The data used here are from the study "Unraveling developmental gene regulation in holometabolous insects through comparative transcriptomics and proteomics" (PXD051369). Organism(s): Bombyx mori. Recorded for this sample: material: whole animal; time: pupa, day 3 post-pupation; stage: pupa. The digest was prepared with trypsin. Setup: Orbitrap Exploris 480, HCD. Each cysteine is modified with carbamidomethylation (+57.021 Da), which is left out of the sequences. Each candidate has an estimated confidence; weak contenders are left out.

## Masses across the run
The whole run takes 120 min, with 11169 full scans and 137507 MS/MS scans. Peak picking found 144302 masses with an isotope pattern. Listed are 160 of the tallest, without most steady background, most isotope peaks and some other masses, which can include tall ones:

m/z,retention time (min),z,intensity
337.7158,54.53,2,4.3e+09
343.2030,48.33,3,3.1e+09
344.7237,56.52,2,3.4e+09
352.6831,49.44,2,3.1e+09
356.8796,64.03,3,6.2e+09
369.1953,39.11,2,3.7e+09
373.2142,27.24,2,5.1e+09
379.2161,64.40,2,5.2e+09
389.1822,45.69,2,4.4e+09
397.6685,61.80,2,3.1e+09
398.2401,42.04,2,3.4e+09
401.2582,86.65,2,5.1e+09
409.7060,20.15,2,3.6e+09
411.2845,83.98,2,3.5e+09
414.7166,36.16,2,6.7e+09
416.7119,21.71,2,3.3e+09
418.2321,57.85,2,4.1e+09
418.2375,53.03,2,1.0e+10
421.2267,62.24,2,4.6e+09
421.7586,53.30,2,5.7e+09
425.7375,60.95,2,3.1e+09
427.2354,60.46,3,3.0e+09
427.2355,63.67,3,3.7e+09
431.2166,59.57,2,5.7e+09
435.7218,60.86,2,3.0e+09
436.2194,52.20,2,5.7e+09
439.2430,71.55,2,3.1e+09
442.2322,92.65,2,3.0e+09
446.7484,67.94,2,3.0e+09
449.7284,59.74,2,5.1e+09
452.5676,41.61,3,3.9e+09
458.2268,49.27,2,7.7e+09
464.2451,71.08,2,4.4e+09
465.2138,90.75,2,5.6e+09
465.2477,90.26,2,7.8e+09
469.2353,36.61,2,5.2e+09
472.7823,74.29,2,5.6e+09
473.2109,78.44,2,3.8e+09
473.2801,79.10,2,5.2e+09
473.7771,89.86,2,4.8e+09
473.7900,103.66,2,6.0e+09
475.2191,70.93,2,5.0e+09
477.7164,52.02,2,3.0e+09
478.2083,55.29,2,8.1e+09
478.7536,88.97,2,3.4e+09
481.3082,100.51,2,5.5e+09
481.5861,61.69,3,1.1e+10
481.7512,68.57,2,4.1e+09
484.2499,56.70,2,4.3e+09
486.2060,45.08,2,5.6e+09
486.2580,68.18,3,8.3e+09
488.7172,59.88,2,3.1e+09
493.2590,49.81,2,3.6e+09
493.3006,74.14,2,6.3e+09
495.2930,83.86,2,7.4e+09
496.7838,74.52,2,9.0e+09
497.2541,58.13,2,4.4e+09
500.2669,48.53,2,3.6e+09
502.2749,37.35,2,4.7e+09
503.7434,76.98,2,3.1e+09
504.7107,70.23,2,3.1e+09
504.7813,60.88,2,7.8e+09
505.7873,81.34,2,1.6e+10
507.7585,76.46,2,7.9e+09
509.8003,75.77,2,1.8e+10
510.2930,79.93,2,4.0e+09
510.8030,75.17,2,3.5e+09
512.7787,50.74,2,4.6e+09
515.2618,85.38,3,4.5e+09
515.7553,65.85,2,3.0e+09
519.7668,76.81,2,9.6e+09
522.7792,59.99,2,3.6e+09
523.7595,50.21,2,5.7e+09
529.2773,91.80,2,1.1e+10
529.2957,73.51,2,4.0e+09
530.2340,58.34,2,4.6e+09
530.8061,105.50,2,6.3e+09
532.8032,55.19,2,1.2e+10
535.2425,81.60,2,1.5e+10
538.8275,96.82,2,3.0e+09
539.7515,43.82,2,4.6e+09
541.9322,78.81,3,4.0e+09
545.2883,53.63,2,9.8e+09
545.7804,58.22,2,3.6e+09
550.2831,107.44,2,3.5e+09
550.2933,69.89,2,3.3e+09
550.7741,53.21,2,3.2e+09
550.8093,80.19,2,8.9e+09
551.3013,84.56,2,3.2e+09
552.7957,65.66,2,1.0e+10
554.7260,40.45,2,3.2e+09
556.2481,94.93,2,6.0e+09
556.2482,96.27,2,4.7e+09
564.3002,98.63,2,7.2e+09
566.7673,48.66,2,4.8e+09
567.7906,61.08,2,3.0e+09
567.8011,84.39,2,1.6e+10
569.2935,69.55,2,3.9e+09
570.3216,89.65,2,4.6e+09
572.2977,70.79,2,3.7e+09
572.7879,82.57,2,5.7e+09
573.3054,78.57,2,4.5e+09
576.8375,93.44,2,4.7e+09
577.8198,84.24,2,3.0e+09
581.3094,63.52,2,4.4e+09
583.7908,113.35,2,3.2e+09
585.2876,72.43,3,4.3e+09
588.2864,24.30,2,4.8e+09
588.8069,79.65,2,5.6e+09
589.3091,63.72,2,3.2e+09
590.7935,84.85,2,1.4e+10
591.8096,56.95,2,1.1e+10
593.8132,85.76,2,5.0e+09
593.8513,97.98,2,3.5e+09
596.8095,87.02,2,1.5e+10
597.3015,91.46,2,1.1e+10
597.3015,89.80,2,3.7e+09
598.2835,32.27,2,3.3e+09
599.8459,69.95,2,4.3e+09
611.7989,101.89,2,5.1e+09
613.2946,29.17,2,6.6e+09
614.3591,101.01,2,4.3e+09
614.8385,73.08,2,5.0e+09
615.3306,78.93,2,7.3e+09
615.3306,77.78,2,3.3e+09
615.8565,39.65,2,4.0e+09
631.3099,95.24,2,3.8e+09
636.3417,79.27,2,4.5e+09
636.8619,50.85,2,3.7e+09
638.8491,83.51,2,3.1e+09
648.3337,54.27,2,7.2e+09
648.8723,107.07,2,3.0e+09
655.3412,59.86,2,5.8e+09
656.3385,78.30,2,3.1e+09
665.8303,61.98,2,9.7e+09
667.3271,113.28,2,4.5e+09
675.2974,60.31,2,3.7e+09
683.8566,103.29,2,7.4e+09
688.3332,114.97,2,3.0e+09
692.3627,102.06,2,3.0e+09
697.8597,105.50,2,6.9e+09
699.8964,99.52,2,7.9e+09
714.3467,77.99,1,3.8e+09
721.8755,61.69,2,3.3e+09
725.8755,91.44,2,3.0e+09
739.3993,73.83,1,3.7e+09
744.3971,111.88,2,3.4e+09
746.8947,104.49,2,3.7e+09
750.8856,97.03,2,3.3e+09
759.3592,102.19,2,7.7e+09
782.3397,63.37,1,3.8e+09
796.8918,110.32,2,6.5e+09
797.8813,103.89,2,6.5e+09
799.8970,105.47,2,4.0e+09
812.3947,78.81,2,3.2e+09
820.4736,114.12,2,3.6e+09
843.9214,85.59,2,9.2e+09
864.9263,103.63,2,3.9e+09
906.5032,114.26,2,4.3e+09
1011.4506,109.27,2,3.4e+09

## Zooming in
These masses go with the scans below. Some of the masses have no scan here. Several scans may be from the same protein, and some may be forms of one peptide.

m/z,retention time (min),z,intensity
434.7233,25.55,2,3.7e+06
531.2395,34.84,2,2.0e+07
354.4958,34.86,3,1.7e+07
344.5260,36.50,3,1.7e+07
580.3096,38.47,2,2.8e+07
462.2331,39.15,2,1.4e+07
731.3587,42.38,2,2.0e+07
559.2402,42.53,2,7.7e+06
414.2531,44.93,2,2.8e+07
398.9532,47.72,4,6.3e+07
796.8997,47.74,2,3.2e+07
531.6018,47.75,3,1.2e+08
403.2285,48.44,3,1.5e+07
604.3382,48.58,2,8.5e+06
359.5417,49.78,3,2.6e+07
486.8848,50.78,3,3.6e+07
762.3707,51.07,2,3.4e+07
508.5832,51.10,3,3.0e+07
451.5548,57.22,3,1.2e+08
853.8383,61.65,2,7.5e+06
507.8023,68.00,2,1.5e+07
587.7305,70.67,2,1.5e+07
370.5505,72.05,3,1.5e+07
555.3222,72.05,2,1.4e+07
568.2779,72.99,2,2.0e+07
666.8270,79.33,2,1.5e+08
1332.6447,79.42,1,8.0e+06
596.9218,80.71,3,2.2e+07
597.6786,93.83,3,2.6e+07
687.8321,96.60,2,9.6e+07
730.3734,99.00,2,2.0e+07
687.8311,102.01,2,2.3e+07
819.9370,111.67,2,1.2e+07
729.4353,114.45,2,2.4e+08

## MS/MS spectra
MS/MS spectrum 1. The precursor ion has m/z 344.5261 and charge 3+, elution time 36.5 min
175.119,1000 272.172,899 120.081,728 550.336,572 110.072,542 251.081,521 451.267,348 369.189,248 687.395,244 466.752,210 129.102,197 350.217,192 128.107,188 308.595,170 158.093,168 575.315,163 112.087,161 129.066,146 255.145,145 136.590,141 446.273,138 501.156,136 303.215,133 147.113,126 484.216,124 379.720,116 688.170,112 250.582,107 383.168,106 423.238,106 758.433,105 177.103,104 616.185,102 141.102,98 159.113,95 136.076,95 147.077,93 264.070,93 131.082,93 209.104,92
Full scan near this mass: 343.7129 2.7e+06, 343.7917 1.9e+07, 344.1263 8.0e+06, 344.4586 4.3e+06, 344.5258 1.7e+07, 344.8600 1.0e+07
Ions assigned:
m/z 175.119: y1
m/z 451.267: y3
m/z 550.336: y4
m/z 687.395: y5
m/z 758.433: y6
m/z 379.720: y6^2
m/z 423.238: y7^2
m/z 466.752: y8^2
m/z 158.093: y1-17
m/z 159.113: a2
m/z 383.168: internal SSAH
m/z 110.072: imm H
m/z 112.087: imm R-17
m/z 136.076: imm Y
Top hit: VSSAHVYLR
Match confidence: 99%
Alternatives: n/a
Protein: Coiled-coil domain-containing protein 25 (692794, Q2F6C5)

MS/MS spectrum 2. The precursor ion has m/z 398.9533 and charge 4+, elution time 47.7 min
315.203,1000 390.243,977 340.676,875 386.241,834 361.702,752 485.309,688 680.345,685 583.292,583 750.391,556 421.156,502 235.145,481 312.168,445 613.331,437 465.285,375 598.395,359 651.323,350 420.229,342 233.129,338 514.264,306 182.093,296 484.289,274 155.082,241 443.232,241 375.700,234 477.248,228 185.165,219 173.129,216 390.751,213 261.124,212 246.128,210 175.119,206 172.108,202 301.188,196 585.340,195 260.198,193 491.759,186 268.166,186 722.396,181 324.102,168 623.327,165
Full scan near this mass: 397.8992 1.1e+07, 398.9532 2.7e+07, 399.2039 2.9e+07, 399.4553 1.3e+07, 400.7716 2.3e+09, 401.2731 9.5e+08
Ions assigned:
m/z 260.198: y2
m/z 420.229: y3
m/z 583.292: y4
m/z 680.345: y5
m/z 340.676: y5^2
m/z 477.248: y11^3
m/z 235.145: a2
m/z 421.156: internal PYC
m/z 484.289: internal VLRD
m/z 514.264: internal LRDE
Top hit: YVLRDEHPYCIK
Match confidence: 90%
Alternatives: n/a
Protein: LIM zinc-binding domain-containing protein (A0A8R1WJG5)

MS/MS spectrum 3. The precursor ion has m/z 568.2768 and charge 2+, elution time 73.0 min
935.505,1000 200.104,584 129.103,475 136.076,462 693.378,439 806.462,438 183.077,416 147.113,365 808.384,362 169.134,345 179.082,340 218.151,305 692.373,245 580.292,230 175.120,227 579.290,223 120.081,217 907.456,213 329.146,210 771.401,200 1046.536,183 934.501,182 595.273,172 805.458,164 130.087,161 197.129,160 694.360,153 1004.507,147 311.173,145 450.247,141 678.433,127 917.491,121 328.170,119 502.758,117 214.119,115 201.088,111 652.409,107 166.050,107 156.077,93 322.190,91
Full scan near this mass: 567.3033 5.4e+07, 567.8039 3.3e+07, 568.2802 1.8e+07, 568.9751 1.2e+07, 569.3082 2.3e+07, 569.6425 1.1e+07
Ions assigned:
m/z 147.113: y1
m/z 218.151: y2
m/z 595.273: y5
m/z 808.384: y7
m/z 907.456: y8
m/z 1004.507: y9
m/z 502.758: y9^2
m/z 328.170: b3
m/z 129.103: y1-18
m/z 130.087: y1-17
m/z 311.173: internal PVN
m/z 120.081: imm F
Top hit: MPVNVFDDAK
Match confidence: 99%
Alternatives: n/a
Protein: Scavenger receptor class B member 1 (SCRB8, A0A144IJT2)

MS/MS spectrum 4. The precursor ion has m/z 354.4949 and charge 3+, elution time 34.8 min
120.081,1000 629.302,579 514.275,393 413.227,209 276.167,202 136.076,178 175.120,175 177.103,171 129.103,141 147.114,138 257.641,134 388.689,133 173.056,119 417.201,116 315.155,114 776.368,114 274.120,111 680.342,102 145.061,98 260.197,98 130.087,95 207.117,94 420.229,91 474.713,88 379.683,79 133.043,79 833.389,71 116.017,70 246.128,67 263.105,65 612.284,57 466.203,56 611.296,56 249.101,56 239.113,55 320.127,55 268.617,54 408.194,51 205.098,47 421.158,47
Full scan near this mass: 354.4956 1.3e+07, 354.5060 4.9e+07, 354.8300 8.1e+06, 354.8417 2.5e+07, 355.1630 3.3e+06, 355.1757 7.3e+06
Relative to scan 2, the neutral mass is about 531.32 Da lighter. The peaks in common include scan 2's y2, y3 and y5.
Ions assigned:
m/z 147.114: y1
m/z 260.197: y2
m/z 420.229: y3
m/z 680.342: y5
m/z 129.103: y1-18
m/z 130.087: y1-17
m/z 133.043: imm C(cam)
m/z 136.076: imm Y
Top hit: DEHPYCIK
Match confidence: 90%
Alternatives: n/a
Protein: LIM zinc-binding domain-containing protein (A0A8R1WJG5)
Further peaks fit a co-eluting peptide: INGFDTHTR, 3+, precursor 354.18. Ions: y1 175.120, y2 276.167, y3 413.227, y4 514.275, y5 629.302, y6 776.368, y7 833.389

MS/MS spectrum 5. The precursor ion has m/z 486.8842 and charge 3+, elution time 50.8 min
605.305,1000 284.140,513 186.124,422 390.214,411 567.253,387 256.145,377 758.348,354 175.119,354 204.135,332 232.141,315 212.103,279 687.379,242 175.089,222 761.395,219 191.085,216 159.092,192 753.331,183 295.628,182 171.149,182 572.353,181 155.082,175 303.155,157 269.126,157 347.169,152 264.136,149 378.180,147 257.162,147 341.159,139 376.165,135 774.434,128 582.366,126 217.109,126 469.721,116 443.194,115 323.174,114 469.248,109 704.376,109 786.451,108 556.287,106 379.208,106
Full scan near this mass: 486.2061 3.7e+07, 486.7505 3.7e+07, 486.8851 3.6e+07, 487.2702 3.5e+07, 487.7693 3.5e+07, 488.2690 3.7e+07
Ions assigned:
m/z 378.180: y3
m/z 295.628: b4^2
m/z 443.194: b3-18
m/z 159.092: imm W
Top hit: HWHEACFLCAK
Match confidence: 60%
Alternatives: n/a
Protein: LIM zinc-binding domain-containing protein (A0A8R1WJG5), if the peptide is right

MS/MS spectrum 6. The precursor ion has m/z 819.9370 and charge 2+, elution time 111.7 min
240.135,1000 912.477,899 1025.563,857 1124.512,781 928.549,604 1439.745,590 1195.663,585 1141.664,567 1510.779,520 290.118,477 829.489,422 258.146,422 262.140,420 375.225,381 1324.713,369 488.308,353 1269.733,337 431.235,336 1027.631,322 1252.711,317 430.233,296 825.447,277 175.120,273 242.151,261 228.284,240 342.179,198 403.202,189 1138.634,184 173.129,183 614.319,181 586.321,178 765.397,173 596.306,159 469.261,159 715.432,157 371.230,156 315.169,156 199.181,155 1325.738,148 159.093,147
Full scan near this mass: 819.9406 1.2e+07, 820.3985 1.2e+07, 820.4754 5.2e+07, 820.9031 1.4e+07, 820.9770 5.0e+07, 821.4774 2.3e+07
Ions assigned:
m/z 175.120: y1
m/z 469.261: y3
m/z 825.447: y6
m/z 912.477: y7
m/z 1025.563: y8
m/z 1195.663: y10
m/z 1324.713: y11
m/z 1439.745: y12
m/z 1510.779: y13
m/z 315.169: b3
m/z 614.319: b6
m/z 596.306: b6-18
m/z 586.321: a6
m/z 159.093: imm W
Top hit: KADEGLISGWLFFR
Match confidence: 99%
Alternatives: n/a
Protein: Calcium-transporting ATPase (100302733, A0A8R2LWT8)
Further peaks fit a co-eluting peptide: GSIIQNVVNNLIIDK, 2+, precursor 820.48. Ions: b3 258.146, y2 262.140, b4 371.230, y3 375.225, y4 488.308, y7 829.489, y8 928.549, y10 1141.664, y11 1269.733

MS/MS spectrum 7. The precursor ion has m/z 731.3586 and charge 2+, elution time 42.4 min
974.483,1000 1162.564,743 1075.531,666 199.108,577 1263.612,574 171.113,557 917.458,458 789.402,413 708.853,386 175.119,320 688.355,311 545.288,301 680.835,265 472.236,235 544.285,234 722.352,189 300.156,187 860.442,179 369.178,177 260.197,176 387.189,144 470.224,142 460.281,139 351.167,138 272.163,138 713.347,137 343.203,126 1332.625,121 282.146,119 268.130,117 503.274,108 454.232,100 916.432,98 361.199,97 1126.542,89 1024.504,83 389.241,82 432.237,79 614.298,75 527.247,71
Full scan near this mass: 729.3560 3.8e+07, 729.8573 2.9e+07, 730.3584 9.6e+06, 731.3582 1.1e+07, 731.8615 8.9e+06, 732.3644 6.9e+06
Ions assigned:
m/z 175.119: y1
m/z 361.199: y2
m/z 432.237: y3
m/z 503.274: y4
m/z 688.355: y6
m/z 789.402: y7
m/z 860.442: y8
m/z 917.458: y9
m/z 974.483: y10
m/z 1075.531: y11
m/z 1162.564: y12
m/z 1263.612: y13
m/z 680.835: y14^2
m/z 199.108: b2
m/z 300.156: b3
m/z 387.189: b4
m/z 282.146: b3-18
m/z 369.178: b4-18
m/z 470.224: b5-18
m/z 527.247: b6-18
m/z 171.113: a2
m/z 272.163: a3
m/z 722.352: prec-18^2
Top hit: TPTSTGGATGQAAWR
Match confidence: 99%
Alternatives: n/a
Protein: LIM zinc-binding domain-containing protein (A0A8R1WJG5)

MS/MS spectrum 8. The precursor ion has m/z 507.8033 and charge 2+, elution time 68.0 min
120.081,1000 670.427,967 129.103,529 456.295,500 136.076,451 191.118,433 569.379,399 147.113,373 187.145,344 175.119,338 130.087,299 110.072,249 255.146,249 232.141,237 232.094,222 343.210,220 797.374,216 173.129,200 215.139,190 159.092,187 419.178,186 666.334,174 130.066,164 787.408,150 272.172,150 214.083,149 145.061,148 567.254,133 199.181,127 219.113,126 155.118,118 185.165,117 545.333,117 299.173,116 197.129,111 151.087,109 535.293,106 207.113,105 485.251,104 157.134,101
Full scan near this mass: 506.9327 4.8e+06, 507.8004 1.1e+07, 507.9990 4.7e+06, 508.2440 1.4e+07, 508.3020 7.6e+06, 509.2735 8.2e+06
Ions assigned:
m/z 175.119: y1
m/z 272.172: y2
m/z 343.210: y3
m/z 456.295: y4
m/z 569.379: y5
m/z 670.427: y6
m/z 145.061: b2
m/z 232.094: b3
m/z 255.146: y2-17
m/z 214.083: b3-18
Top hit: SGSITILAPR
Match confidence: 99%
Alternatives: n/a
Protein: LIM zinc-binding domain-containing protein (A0A8R1WJG5)

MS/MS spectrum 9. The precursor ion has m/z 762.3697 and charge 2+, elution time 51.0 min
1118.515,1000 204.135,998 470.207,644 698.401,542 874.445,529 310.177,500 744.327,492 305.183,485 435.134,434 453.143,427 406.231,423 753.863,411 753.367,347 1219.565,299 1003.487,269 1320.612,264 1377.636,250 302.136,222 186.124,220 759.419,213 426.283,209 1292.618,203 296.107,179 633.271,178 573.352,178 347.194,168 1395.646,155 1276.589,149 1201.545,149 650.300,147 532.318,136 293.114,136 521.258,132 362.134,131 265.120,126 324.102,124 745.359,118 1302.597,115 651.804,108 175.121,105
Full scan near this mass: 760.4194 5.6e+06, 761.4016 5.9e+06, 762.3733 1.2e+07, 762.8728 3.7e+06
Ions assigned:
m/z 204.135: y2
m/z 305.183: y3
m/z 406.231: y4
m/z 521.258: y5
m/z 650.300: y6
m/z 426.283: b4
m/z 573.352: b5
m/z 759.419: b7
m/z 874.445: b8
m/z 1003.487: b9
m/z 1118.515: b10
m/z 1219.565: b11
m/z 1320.612: b12
m/z 1377.636: b13
m/z 186.124: y2-18
m/z 633.271: y6-17
m/z 1201.545: b11-18
m/z 1302.597: b12-18
m/z 651.804: b12-18^2
m/z 1292.618: a12
m/z 753.367: prec-18^2
m/z 753.863: prec-17^2
Top hit: RIGVFGEDEDTTGK
Match confidence: 99%
Alternatives: n/a
Protein: Calcium-transporting ATPase (100302733, A0A8R2LWT8)

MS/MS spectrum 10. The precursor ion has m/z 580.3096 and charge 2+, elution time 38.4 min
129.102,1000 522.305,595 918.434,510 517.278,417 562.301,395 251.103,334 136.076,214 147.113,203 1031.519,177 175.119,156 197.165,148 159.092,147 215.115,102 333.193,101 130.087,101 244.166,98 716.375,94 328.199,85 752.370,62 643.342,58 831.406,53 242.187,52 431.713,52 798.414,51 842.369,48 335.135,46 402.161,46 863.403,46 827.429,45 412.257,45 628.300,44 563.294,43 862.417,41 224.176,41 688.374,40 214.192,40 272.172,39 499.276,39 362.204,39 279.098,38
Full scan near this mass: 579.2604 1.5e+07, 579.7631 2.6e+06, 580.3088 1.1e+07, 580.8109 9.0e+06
Ions assigned:
m/z 147.113: y1
m/z 333.193: y2
m/z 517.278: y4
m/z 716.375: y6
m/z 831.406: y7
m/z 918.434: y8
m/z 1031.519: y9
m/z 242.187: b2
m/z 643.342: b6
m/z 827.429: b8
m/z 129.102: y1-18
m/z 130.087: y1-17
m/z 224.176: b2-18
m/z 214.192: a2
m/z 402.161: internal SDAQ
m/z 159.092: imm W
Top hit: KISDAQPSWK
Match confidence: 99%
Alternatives: n/a
Protein: Calcium-transporting ATPase (100302733, A0A8R2LWT8)

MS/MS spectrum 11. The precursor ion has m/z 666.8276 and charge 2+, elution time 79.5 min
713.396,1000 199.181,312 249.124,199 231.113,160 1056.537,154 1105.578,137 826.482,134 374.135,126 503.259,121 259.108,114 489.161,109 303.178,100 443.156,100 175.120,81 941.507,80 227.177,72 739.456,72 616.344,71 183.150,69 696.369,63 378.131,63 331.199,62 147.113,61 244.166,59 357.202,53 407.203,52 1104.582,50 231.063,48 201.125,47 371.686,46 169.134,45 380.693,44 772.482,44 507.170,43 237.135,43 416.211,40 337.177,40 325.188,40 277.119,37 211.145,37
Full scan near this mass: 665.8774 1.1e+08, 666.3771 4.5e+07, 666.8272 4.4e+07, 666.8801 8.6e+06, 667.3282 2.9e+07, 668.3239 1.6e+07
Ions assigned:
m/z 175.120: y1
m/z 303.178: y2
m/z 503.259: y4
m/z 616.344: y5
m/z 713.396: y6
m/z 357.202: y6^2
m/z 826.482: y7
m/z 941.507: y8
m/z 1056.537: y9
m/z 277.119: b2
m/z 507.170: b4
m/z 696.369: y6-17
m/z 259.108: b2-18
m/z 374.135: b3-18
m/z 489.161: b4-18
m/z 249.124: a2
m/z 183.150: internal LP-28
m/z 211.145: internal LP
m/z 231.063: internal DD
m/z 378.131: internal FDD
Top hit: EFDDLPIAEQR
Match confidence: 99%
Alternatives: n/a
Protein: Calcium-transporting ATPase (100302733, A0A8R2LWT8)

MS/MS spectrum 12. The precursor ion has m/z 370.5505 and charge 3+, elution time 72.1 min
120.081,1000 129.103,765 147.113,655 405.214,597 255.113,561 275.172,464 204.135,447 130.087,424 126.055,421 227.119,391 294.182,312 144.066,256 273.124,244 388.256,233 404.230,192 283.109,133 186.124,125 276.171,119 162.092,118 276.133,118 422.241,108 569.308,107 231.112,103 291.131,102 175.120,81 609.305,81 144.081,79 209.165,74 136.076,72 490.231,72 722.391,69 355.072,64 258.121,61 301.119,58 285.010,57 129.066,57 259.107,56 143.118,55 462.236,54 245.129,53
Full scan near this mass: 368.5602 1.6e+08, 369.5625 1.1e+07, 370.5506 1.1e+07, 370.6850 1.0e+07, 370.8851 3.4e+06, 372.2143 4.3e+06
Ions assigned:
m/z 147.113: y1
m/z 204.135: y2
m/z 275.172: y3
m/z 388.256: y4
m/z 276.171: b2
m/z 405.214: b3
m/z 609.305: b5
m/z 722.391: b6
m/z 129.103: y1-18
m/z 130.087: y1-17
m/z 186.124: y2-18
m/z 129.066: internal AG
m/z 462.236: internal KEFG
m/z 120.081: imm F
Top hit: FKEFGLLAGK
Match confidence: 99%
Alternatives: n/a
Protein: Scavenger receptor class B member 1 (SCRB8, A0A144IJT2)

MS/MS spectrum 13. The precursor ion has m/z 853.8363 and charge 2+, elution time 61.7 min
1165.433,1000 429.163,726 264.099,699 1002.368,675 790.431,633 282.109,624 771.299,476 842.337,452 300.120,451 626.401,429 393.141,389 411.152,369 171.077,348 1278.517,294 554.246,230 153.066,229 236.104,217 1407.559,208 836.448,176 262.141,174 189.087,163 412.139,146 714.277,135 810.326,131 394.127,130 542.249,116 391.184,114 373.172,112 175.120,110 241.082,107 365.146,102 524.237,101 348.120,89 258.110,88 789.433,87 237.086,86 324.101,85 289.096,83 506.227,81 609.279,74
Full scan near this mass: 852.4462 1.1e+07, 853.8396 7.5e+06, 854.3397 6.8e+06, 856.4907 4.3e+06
Ions assigned:
m/z 262.141: y2
m/z 391.184: y3
m/z 554.246: y4
m/z 714.277: y5
m/z 771.299: y6
m/z 842.337: y7
m/z 1002.368: y8
m/z 1165.433: y9
m/z 1278.517: y10
m/z 1407.559: y11
m/z 300.120: b2
m/z 429.163: b3
m/z 542.249: b4
m/z 373.172: y3-18
m/z 282.109: b2-18
m/z 411.152: b3-18
m/z 412.139: b3-17
m/z 524.237: b4-18
m/z 258.110: internal QE
m/z 289.096: internal CAG
m/z 324.101: internal YC
Top hit: (+42.01)-EQEIYCAGCYEDK
Match confidence: 70%
Alternatives: n/a
Protein: LIM zinc-binding domain-containing protein (A0A8R1WJG5), if the peptide is right

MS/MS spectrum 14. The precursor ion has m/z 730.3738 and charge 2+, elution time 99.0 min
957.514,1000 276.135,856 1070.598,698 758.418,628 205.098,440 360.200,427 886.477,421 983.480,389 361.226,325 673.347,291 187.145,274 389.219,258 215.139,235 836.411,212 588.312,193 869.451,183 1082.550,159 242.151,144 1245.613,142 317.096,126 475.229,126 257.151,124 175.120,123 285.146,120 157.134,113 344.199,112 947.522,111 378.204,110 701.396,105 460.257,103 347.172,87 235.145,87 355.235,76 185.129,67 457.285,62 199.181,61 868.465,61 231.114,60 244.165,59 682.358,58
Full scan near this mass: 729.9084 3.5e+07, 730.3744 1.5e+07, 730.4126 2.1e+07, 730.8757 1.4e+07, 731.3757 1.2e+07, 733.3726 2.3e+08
Ions assigned:
m/z 175.120: y1
m/z 673.347: y5
m/z 836.411: y6
m/z 983.480: y7
m/z 1082.550: y8
m/z 1245.613: y9
m/z 215.139: b2
m/z 378.204: b3
m/z 187.145: a2
Top hit: TLYVFYPQLCR
Match confidence: 99%
Alternatives: n/a
Protein: Scavenger receptor class B member 1 (SCRB8, A0A144IJT2)

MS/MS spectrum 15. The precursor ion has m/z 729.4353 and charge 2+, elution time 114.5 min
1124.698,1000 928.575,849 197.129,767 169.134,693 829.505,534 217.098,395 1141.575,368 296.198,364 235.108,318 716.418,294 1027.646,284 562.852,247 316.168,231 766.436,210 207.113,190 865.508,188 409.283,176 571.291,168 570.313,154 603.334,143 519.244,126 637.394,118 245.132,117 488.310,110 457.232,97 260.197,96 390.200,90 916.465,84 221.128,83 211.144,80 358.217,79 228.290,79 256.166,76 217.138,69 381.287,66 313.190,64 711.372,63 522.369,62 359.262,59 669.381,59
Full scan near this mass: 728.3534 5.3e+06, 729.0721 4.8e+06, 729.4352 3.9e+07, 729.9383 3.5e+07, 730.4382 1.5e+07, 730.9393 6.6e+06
Ions assigned:
m/z 260.197: y2
m/z 359.262: y3
m/z 488.310: y4
m/z 603.334: y5
m/z 716.418: y6
m/z 829.505: y7
m/z 928.575: y8
m/z 1027.646: y9
m/z 1124.698: y10
m/z 562.852: y10^2
m/z 235.108: b2
m/z 217.098: b2-18
m/z 316.168: b3-18
m/z 207.113: a2
m/z 169.134: internal VP-28
m/z 197.129: internal VP
m/z 296.198: internal VPV
m/z 409.283: internal PVVL
m/z 457.232: internal LDEV
m/z 522.369: internal PVVLL
m/z 637.394: internal PVVLLD
Top hit: FSVPVVLLDEVLK
Match confidence: 99%
Alternatives: n/a
Protein: Calcium-transporting ATPase (100302733, A0A8R2LWT8)

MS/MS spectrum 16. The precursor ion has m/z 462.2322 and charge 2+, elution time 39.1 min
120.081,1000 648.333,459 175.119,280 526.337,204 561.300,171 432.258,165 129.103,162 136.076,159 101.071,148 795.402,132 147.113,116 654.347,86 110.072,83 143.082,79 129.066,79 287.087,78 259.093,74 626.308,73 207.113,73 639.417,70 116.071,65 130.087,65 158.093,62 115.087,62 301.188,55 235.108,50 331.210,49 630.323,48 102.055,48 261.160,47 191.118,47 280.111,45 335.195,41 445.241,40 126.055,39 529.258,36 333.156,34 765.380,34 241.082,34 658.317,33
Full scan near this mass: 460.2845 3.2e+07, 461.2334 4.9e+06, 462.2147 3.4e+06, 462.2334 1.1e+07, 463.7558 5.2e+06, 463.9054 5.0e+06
Ions assigned:
m/z 175.119: y1
m/z 331.210: y3
m/z 432.258: y4
m/z 561.300: y5
m/z 648.333: y6
m/z 795.402: y7
m/z 129.066: b2
m/z 158.093: y1-17
m/z 630.323: y6-18
m/z 101.071: a2
m/z 207.113: internal FS-28
m/z 235.108: internal FS
m/z 102.055: imm E
m/z 120.081: imm F
Top hit: GAFSETGVR
Match confidence: 99%
Alternatives: n/a
Protein: LIM zinc-binding domain-containing protein (A0A8R1WJG5)

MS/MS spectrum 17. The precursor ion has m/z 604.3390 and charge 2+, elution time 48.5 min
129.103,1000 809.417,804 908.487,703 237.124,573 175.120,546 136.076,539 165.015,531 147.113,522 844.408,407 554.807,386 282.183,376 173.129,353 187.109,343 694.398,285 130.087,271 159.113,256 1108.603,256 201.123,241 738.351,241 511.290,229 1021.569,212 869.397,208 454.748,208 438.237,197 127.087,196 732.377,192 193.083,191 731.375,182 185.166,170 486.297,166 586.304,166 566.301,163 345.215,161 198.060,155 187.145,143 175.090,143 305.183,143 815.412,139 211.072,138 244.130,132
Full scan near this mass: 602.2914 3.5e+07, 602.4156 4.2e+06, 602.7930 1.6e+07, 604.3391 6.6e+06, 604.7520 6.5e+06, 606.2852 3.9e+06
Ions assigned:
m/z 147.113: y1
m/z 438.237: y4
m/z 566.301: y5
m/z 694.398: y6
m/z 809.417: y7
m/z 908.487: y8
m/z 454.748: y8^2
m/z 1021.569: y9
m/z 511.290: y9^2
m/z 1108.603: y10
m/z 554.807: y10^2
m/z 187.109: b2
m/z 129.103: y1-18
m/z 130.087: y1-17
m/z 282.183: b3-18
m/z 159.113: a2
m/z 173.129: internal SL-28
m/z 201.123: internal SL
m/z 244.130: internal DK
Top hit: VSLVDKQFGSK
Match confidence: 99%
Alternatives: n/a
Protein: LIM zinc-binding domain-containing protein (A0A8R1WJG5)

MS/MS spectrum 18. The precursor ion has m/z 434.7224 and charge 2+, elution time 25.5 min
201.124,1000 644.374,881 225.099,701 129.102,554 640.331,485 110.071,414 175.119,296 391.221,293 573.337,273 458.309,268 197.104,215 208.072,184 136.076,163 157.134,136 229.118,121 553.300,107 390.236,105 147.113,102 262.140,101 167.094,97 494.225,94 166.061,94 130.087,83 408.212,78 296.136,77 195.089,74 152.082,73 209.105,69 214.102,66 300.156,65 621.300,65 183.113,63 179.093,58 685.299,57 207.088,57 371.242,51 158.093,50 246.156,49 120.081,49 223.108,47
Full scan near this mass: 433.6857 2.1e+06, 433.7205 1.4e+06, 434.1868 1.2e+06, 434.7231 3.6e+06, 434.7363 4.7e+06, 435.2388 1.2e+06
Ions assigned:
m/z 147.113: y1
m/z 262.140: y2
m/z 390.236: y3
m/z 553.300: y4
m/z 640.331: y5
m/z 229.118: b2
m/z 129.102: y1-18
m/z 130.087: y1-17
m/z 201.124: a2
m/z 494.225: internal SYKD
m/z 136.076: imm Y
Top hit: DLSYKDK
Match confidence: 90%
Alternatives: n/a
Protein: LIM zinc-binding domain-containing protein (A0A8R1WJG5)

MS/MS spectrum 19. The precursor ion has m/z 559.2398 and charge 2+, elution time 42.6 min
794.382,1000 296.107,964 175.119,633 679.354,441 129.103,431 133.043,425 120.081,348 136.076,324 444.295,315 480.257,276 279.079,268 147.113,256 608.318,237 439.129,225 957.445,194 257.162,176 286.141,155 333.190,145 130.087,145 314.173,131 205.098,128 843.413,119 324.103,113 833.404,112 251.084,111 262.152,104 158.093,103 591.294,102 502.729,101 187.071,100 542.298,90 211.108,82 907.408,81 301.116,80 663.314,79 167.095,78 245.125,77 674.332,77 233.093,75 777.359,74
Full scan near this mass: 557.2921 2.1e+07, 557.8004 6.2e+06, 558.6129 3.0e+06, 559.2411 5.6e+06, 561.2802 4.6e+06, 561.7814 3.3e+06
Ions assigned:
m/z 175.119: y1
m/z 262.152: y2
m/z 333.190: y3
m/z 480.257: y4
m/z 608.318: y5
m/z 679.354: y6
m/z 794.382: y7
m/z 957.445: y8
m/z 324.103: b2
m/z 439.129: b3
m/z 158.093: y1-17
m/z 245.125: y2-17
m/z 591.294: y5-17
m/z 777.359: y7-17
m/z 133.043: a1
m/z 296.107: a2
m/z 187.071: internal DA
m/z 120.081: imm F
m/z 136.076: imm Y
Top hit: CYDAQFASR
Match confidence: 99%
Alternatives: n/a
Protein: LIM zinc-binding domain-containing protein (A0A8R1WJG5)

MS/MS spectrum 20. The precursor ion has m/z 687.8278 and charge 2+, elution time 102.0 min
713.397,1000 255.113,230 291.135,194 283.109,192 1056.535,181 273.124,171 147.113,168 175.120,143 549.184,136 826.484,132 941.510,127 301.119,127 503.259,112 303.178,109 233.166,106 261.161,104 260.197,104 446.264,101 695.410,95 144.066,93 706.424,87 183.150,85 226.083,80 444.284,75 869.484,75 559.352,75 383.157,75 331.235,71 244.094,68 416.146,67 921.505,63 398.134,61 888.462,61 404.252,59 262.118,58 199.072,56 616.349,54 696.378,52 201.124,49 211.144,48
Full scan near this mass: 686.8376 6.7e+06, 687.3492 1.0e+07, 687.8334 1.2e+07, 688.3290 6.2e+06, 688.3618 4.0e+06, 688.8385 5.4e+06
Against scan 11, this peptide measures about 42.00 Da heavier. Recurring here: that scan's y1, y2, y4, y5, y6, y7, y8 and y9. Shifted by that mass: that scan's b4 to 549.184.
Ions assigned:
m/z 175.120: y1
m/z 303.178: y2
m/z 503.259: y4
m/z 616.349: y5
m/z 713.397: y6
m/z 826.484: y7
m/z 941.510: y8
m/z 1056.535: y9
m/z 549.184: b4
m/z 301.119: b2-18
m/z 416.146: b3-18
m/z 144.066: a1
m/z 291.135: a2
m/z 183.150: internal LP-28
m/z 211.144: internal LP
Top hit: (+42.01)-EFDDLPIAEQR
Match confidence: 80%
Alternatives: n/a
Protein: Calcium-transporting ATPase (100302733, A0A8R2LWT8), if the peptide is right

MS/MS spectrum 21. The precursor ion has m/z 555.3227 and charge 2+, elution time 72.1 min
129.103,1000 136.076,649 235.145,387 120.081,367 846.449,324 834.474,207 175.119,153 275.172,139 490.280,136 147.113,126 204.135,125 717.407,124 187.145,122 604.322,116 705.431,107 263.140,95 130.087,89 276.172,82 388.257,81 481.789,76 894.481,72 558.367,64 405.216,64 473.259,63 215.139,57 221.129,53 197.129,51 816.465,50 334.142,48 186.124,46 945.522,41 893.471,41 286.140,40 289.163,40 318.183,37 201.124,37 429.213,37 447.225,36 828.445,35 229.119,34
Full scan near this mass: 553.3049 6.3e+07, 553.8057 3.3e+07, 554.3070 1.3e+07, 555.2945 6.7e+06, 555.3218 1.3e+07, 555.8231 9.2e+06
The same neutral mass as scan 12, in a different charge state and at about the same time. Recurring here: that scan's b2, b3, y1, y2, y3 and y4.
Ions assigned:
m/z 147.113: y1
m/z 204.135: y2
m/z 275.172: y3
m/z 388.257: y4
m/z 558.367: y6
m/z 705.431: y7
m/z 834.474: y8
m/z 481.789: y9^2
m/z 276.172: b2
m/z 405.216: b3
m/z 129.103: y1-18
m/z 130.087: y1-17
m/z 186.124: y2-18
m/z 816.465: y8-18
m/z 945.522: b9-18
m/z 318.183: internal FGL
m/z 334.142: internal EFG
m/z 447.225: internal EFGL
m/z 120.081: imm F
Top hit: FKEFGLLAGK
Match confidence: 99%
Alternatives: n/a
Protein: Scavenger receptor class B member 1 (SCRB8, A0A144IJT2)

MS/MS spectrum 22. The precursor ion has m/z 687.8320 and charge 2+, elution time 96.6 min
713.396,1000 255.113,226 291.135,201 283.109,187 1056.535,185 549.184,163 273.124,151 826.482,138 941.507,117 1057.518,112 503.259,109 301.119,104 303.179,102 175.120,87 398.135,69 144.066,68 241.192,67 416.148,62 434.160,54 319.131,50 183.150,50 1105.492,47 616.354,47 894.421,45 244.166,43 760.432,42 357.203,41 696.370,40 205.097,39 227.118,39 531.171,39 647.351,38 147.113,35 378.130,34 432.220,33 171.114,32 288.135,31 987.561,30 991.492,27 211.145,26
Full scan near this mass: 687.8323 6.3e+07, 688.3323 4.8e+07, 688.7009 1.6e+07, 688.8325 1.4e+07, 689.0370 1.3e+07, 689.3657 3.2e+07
Compared with scan 11, this peptide measures about 42.01 Da heavier. The peaks in common include that scan's y1, y2, y4, y6, y6^2, y7, y8 and y9. Shifted by that mass: scan 11's b2 to 319.131, b4 to 549.184.
Ions assigned:
m/z 175.120: y1
m/z 303.179: y2
m/z 432.220: y3
m/z 503.259: y4
m/z 713.396: y6
m/z 357.203: y6^2
m/z 826.482: y7
m/z 941.507: y8
m/z 1056.535: y9
m/z 319.131: b2
m/z 434.160: b3
m/z 549.184: b4
m/z 696.370: y6-17
m/z 301.119: b2-18
m/z 416.148: b3-18
m/z 531.171: b4-18
m/z 144.066: a1
m/z 291.135: a2
m/z 183.150: internal LP-28
m/z 211.145: internal LP
m/z 378.130: internal FDD
Top hit: (+42.01)-EFDDLPIAEQR
Match confidence: 80%
Alternatives: n/a
Protein: Calcium-transporting ATPase (100302733, A0A8R2LWT8), if the peptide is right

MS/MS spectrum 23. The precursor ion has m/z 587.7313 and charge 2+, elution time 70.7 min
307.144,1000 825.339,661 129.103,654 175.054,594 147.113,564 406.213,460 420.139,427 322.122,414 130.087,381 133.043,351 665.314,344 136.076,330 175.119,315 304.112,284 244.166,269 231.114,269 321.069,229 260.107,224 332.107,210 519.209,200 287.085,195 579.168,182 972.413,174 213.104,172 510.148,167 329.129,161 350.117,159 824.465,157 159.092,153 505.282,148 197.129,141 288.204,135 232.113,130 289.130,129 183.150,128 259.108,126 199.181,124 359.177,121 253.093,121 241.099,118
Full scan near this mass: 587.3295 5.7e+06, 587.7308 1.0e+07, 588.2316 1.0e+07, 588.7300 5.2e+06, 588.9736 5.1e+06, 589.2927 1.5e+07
Ions assigned:
m/z 147.113: y1
m/z 307.144: y2
m/z 406.213: y3
m/z 505.282: y4
m/z 665.314: y5
m/z 825.339: y6
m/z 972.413: y7
m/z 350.117: b2
m/z 510.148: b3
m/z 129.103: y1-18
m/z 130.087: y1-17
m/z 332.107: b2-18
m/z 175.054: a1
m/z 322.122: a2
m/z 232.113: internal CV-28
m/z 260.107: internal CV
m/z 321.069: internal CC
m/z 359.177: internal CVV
m/z 420.139: internal CCV
m/z 519.209: internal CCVV
m/z 133.043: imm C(cam)
Top hit: (+42.01)-CFCCVVCK
Match confidence: 90%
Alternatives: n/a
Protein: LIM zinc-binding domain-containing protein (A0A8R1WJG5)

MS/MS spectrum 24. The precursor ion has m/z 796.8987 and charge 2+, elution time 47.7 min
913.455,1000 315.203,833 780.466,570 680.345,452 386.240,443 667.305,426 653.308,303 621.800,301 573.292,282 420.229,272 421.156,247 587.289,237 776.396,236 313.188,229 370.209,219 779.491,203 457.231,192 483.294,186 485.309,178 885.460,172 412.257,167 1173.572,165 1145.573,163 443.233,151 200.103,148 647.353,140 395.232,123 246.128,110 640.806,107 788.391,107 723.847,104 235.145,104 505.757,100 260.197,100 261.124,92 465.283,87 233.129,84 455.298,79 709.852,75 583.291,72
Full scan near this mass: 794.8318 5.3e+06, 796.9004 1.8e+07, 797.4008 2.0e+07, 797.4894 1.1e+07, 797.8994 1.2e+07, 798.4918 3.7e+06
The same neutral mass as scan 2, at another charge and at about the same time. Recurring here: scan 2's y2, y3, y4 and y5.
Ions assigned:
m/z 260.197: y2
m/z 420.229: y3
m/z 583.291: y4
m/z 680.345: y5
m/z 647.353: b5
m/z 776.396: b6
m/z 913.455: b7
m/z 457.231: b7^2
m/z 505.757: b8^2
m/z 1173.572: b9
m/z 587.289: b9^2
m/z 667.305: b10^2
m/z 723.847: b11^2
m/z 235.145: a2
m/z 885.460: a7
m/z 1145.573: a9
m/z 788.391: prec-17^2
m/z 233.129: internal PY-28
m/z 261.124: internal PY
m/z 421.156: internal PYC
Top hit: YVLRDEHPYCIK
Match confidence: 99%
Alternatives: n/a
Protein: LIM zinc-binding domain-containing protein (A0A8R1WJG5)

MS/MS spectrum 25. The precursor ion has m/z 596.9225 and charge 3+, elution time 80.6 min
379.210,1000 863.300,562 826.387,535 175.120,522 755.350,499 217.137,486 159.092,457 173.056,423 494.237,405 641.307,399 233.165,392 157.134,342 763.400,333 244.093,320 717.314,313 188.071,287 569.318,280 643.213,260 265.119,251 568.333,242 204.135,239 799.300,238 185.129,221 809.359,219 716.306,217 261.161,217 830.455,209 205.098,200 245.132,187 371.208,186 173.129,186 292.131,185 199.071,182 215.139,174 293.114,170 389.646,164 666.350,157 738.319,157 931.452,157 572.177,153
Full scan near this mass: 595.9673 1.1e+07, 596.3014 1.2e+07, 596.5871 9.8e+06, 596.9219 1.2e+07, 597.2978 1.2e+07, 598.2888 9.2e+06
Ions assigned: no assignments
Top hit: not identified

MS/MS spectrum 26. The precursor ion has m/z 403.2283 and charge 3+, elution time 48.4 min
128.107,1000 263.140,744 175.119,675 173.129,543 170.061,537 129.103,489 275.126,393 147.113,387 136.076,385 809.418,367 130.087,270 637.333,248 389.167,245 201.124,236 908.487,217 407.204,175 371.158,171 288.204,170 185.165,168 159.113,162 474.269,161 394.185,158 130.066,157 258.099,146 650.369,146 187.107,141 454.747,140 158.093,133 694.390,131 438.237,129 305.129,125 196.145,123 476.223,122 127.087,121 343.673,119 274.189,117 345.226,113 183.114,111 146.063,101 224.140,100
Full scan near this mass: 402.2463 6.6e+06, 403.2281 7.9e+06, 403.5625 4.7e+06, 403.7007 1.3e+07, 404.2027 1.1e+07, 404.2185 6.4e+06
Same neutral mass as scan 17, at another charge and at about the same time. The peaks in common include that scan's b2, y1, y4, y6, y7, y8 and y8^2.
Ions assigned:
m/z 147.113: y1
m/z 438.237: y4
m/z 694.390: y6
m/z 809.418: y7
m/z 908.487: y8
m/z 454.747: y8^2
m/z 187.107: b2
m/z 129.103: y1-18
m/z 130.087: y1-17
m/z 159.113: a2
Top hit: VSLVDKQFGSK
Match confidence: 99%
Alternatives: n/a
Protein: LIM zinc-binding domain-containing protein (A0A8R1WJG5)

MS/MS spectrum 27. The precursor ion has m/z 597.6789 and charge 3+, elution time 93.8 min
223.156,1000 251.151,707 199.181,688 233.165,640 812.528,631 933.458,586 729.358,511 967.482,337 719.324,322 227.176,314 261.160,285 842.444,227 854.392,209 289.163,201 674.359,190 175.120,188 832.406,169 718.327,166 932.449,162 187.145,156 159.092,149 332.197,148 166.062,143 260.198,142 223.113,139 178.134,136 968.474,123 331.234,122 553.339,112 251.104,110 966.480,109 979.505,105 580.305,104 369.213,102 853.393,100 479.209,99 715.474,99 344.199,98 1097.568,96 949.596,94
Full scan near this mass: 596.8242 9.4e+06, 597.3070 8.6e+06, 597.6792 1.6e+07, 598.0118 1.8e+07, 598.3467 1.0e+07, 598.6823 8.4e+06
Ions assigned:
m/z 260.198: y2
m/z 331.234: y3
m/z 715.474: y7
m/z 812.528: y8
m/z 949.596: y9
m/z 251.151: b2
m/z 729.358: b6
m/z 842.444: b7
m/z 979.505: b8
m/z 674.359: b12^2
m/z 580.305: b10-18^2
m/z 223.156: a2
m/z 369.213: internal PTLG
m/z 553.339: internal PTLGIA
Top hit: HISYLDIHPTLGIALK
Match confidence: 99%
Alternatives: n/a
Protein: Scavenger receptor class B member 1 (SCRB8, A0A144IJT2)

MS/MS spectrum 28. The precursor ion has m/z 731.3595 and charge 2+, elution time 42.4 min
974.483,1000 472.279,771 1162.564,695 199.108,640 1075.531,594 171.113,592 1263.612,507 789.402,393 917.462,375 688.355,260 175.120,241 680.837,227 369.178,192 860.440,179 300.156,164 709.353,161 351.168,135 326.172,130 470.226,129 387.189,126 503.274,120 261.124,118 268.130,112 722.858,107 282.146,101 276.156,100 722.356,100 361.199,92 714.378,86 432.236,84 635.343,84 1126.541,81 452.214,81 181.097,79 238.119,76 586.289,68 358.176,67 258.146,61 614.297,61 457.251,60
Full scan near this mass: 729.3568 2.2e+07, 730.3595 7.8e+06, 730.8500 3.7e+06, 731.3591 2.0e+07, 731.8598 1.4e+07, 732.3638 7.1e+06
The same precursor as scan 7 and at about the same time. Recurring here: that scan's y7, y8, y9, y10, y11, y12, y13 and y14^2.
Ions assigned:
m/z 175.120: y1
m/z 361.199: y2
m/z 432.236: y3
m/z 503.274: y4
m/z 688.355: y6
m/z 789.402: y7
m/z 860.440: y8
m/z 917.462: y9
m/z 974.483: y10
m/z 1075.531: y11
m/z 1162.564: y12
m/z 1263.612: y13
m/z 680.837: y14^2
m/z 199.108: b2
m/z 300.156: b3
m/z 387.189: b4
m/z 181.097: b2-18
m/z 282.146: b3-18
m/z 369.178: b4-18
m/z 470.226: b5-18
m/z 171.113: a2
m/z 722.356: prec-18^2
m/z 358.176: internal ATGQ
m/z 722.858: prec-18^2 13C
Top hit: TPTSTGGATGQAAWR
Match confidence: 99%
Alternatives: n/a
Protein: LIM zinc-binding domain-containing protein (A0A8R1WJG5)

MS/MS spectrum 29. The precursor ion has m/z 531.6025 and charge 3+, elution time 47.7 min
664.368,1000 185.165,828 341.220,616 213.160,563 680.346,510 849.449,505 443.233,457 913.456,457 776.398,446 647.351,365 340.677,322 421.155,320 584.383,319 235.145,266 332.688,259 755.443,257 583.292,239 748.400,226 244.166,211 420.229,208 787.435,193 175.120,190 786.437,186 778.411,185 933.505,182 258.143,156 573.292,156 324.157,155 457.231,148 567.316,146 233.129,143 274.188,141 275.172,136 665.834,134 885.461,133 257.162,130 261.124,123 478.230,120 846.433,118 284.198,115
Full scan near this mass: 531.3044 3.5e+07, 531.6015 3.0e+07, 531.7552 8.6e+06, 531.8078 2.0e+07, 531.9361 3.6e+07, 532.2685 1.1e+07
Same neutral mass as scan 2, at another charge and at about the same time. The peaks in common include scan 2's y3, y4, y5 and y5^2.
Ions assigned:
m/z 420.229: y3
m/z 583.292: y4
m/z 680.346: y5
m/z 340.677: y5^2
m/z 665.834: y10^2
m/z 647.351: b5
m/z 776.398: b6
m/z 913.456: b7
m/z 457.231: b7^2
m/z 235.145: a2
m/z 748.400: a6
m/z 885.461: a7
m/z 421.155: internal PYC
Top hit: YVLRDEHPYCIK
Match confidence: 99%
Alternatives: n/a
Protein: LIM zinc-binding domain-containing protein (A0A8R1WJG5)
Further peaks fit a co-eluting peptide: VLANPPEPPK, 2+, precursor 531.30. Ions: b2 213.160, y2 244.166, b3 284.198, y3 341.220, y5 567.316, y6 664.368, y7 778.411, y8 849.449

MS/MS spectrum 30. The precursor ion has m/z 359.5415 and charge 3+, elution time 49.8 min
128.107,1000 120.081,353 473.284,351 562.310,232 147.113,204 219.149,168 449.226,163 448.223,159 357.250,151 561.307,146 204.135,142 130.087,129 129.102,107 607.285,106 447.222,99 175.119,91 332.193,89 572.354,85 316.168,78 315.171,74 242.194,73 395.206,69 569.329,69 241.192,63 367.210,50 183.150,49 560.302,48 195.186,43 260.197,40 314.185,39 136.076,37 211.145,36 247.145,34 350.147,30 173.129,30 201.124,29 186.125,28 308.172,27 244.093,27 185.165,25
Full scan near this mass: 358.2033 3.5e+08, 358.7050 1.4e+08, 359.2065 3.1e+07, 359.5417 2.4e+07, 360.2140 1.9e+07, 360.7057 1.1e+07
Ions assigned:
m/z 147.113: y1
m/z 260.197: y2
m/z 357.250: y3
m/z 569.329: y5
m/z 201.124: b2
m/z 129.102: y1-18
m/z 130.087: y1-17
m/z 173.129: a2
Top hit: ISGLHPDPLK
Match confidence: 80%
Alternatives: n/a
Protein: Scavenger receptor class B member 1 (SCRB8, A0A144IJT2), if the peptide is right

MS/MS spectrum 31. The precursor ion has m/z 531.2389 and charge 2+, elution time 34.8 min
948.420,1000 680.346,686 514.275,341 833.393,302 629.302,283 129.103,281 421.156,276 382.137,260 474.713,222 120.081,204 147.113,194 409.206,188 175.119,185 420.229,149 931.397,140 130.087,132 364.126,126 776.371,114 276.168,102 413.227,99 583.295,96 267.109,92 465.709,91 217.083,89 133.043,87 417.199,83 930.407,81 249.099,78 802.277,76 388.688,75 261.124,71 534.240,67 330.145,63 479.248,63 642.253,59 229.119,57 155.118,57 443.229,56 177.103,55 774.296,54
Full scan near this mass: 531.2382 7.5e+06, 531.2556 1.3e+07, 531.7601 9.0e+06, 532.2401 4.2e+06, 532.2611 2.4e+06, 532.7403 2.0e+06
The same neutral mass as scan 4, in a different charge state and at about the same time. Shared peaks include scan 4's y1, y3 and y5.
Ions assigned:
m/z 147.113: y1
m/z 420.229: y3
m/z 583.295: y4
m/z 680.346: y5
m/z 409.206: y6^2
m/z 382.137: b3
m/z 642.253: b5
m/z 802.277: b6
m/z 129.103: y1-18
m/z 130.087: y1-17
m/z 364.126: b3-18
m/z 217.083: a2
m/z 421.156: internal PYC
m/z 534.240: internal PYCI
m/z 133.043: imm C(cam)
Top hit: DEHPYCIK
Match confidence: 99%
Alternatives: n/a
Protein: LIM zinc-binding domain-containing protein (A0A8R1WJG5)
Further peaks fit a co-eluting peptide: INGFDTHTR, 2+, precursor 530.76. Ions: y1 175.119, y2 276.168, y3 413.227, y4 514.275, y5 629.302, y6 776.371, y7 833.393

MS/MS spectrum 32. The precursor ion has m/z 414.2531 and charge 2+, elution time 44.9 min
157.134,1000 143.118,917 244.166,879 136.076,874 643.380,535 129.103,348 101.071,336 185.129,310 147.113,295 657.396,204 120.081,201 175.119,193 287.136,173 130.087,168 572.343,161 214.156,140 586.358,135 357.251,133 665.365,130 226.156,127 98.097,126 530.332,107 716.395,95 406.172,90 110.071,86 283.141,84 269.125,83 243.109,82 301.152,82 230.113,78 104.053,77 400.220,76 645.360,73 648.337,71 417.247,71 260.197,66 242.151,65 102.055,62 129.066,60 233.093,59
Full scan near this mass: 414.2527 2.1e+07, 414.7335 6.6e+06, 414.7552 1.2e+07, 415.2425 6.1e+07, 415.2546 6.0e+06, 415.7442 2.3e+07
Ions assigned:
m/z 147.113: y1
m/z 244.166: y2
m/z 357.251: y3
m/z 572.343: y5
m/z 643.380: y6
m/z 185.129: b2
m/z 129.103: y1-18
m/z 130.087: y1-17
m/z 226.156: y2-18
m/z 157.134: a2
m/z 269.125: internal ASQ-18
m/z 287.136: internal ASQ
m/z 400.220: internal LASQ
m/z 101.071: imm Q
Top hit: ALASQLPK
Match confidence: 99%
Alternatives: n/a
Protein: LIM zinc-binding domain-containing protein (A0A8R1WJG5)

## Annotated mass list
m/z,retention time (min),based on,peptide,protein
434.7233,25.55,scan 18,DLSYKDK,LIM zinc-binding domain-containing protein (A0A8R1WJG5)
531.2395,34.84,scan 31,DEHPYCIK,LIM zinc-binding domain-containing protein (A0A8R1WJG5)
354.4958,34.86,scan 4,DEHPYCIK,LIM zinc-binding domain-containing protein (A0A8R1WJG5)
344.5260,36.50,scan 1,VSSAHVYLR,Coiled-coil domain-containing protein 25 (Q2F6C5)
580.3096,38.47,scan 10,KISDAQPSWK,Calcium-transporting ATPase (A0A8R2LWT8)
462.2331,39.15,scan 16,GAFSETGVR,LIM zinc-binding domain-containing protein (A0A8R1WJG5)
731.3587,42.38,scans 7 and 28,TPTSTGGATGQAAWR,LIM zinc-binding domain-containing protein (A0A8R1WJG5)
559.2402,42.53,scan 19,CYDAQFASR,LIM zinc-binding domain-containing protein (A0A8R1WJG5)
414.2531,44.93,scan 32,ALASQLPK,LIM zinc-binding domain-containing protein (A0A8R1WJG5)
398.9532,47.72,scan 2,YVLRDEHPYCIK,LIM zinc-binding domain-containing protein (A0A8R1WJG5)
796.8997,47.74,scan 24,YVLRDEHPYCIK,LIM zinc-binding domain-containing protein (A0A8R1WJG5)
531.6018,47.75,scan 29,YVLRDEHPYCIK,LIM zinc-binding domain-containing protein (A0A8R1WJG5)
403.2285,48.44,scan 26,VSLVDKQFGSK,LIM zinc-binding domain-containing protein (A0A8R1WJG5)
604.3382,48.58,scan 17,VSLVDKQFGSK,LIM zinc-binding domain-containing protein (A0A8R1WJG5)
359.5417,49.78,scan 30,ISGLHPDPLK (uncertain),"SCRB8, if the peptide is right"
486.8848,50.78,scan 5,HWHEACFLCAK (uncertain),"LIM zinc-binding domain-containing protein (A0A8R1WJG5), if the peptide is right"
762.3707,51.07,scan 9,RIGVFGEDEDTTGK,Calcium-transporting ATPase (A0A8R2LWT8)
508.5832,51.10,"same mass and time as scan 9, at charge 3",RIGVFGEDEDTTGK,Calcium-transporting ATPase (A0A8R2LWT8)
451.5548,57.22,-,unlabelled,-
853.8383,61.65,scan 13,(+42.01)-EQEIYCAGCYEDK (uncertain),"LIM zinc-binding domain-containing protein (A0A8R1WJG5), if the peptide is right"
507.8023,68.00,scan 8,SGSITILAPR,LIM zinc-binding domain-containing protein (A0A8R1WJG5)
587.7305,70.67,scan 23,(+42.01)-CFCCVVCK,LIM zinc-binding domain-containing protein (A0A8R1WJG5)
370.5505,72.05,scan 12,FKEFGLLAGK,SCRB8
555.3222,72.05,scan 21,FKEFGLLAGK,SCRB8
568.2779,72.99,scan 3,MPVNVFDDAK,SCRB8
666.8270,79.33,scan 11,EFDDLPIAEQR,Calcium-transporting ATPase (A0A8R2LWT8)
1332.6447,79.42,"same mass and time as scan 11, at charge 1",EFDDLPIAEQR,Calcium-transporting ATPase (A0A8R2LWT8)
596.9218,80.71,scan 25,unlabelled,-
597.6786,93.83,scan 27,HISYLDIHPTLGIALK,SCRB8
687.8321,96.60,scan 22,(+42.01)-EFDDLPIAEQR (uncertain),"Calcium-transporting ATPase (A0A8R2LWT8), if the peptide is right"
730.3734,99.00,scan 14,TLYVFYPQLCR,SCRB8
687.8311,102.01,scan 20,(+42.01)-EFDDLPIAEQR (uncertain),"Calcium-transporting ATPase (A0A8R2LWT8), if the peptide is right"
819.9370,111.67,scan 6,KADEGLISGWLFFR,Calcium-transporting ATPase (A0A8R2LWT8)
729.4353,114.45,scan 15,FSVPVVLLDEVLK,Calcium-transporting ATPase (A0A8R2LWT8)

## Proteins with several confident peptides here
- Scans 2, 4, 7, 8, 16, 17, 18, 19, 23, 24, 26, 28, 29, 31 and 32: 10 peptides of LIM zinc-binding domain-containing protein (A0A8R1WJG5). These scans cover residues 11-19, 106-120, 126-133, 188-197, 283-294, 317-323, 337-347, 356-364 and 390-397 of its 545 residues. Scans 5 and 13 may belong here too.
- Scans 3, 12, 14, 21 and 27: 4 peptides of Scavenger receptor class B member 1 (SCRB8, A0A144IJT2). These scans cover residues 273-282, 343-353, 375-384 and 445-460 of its 567 residues. Scan 30 may belong here too.
- Scans 6, 9, 10, 11 and 15: 5 peptides of Calcium-transporting ATPase (100302733, A0A8R2LWT8). These scans cover residues 638-651, 657-667, 823-836, 973-985 and 990-999 of its 1000 residues. Scans 20 and 22 may belong here too.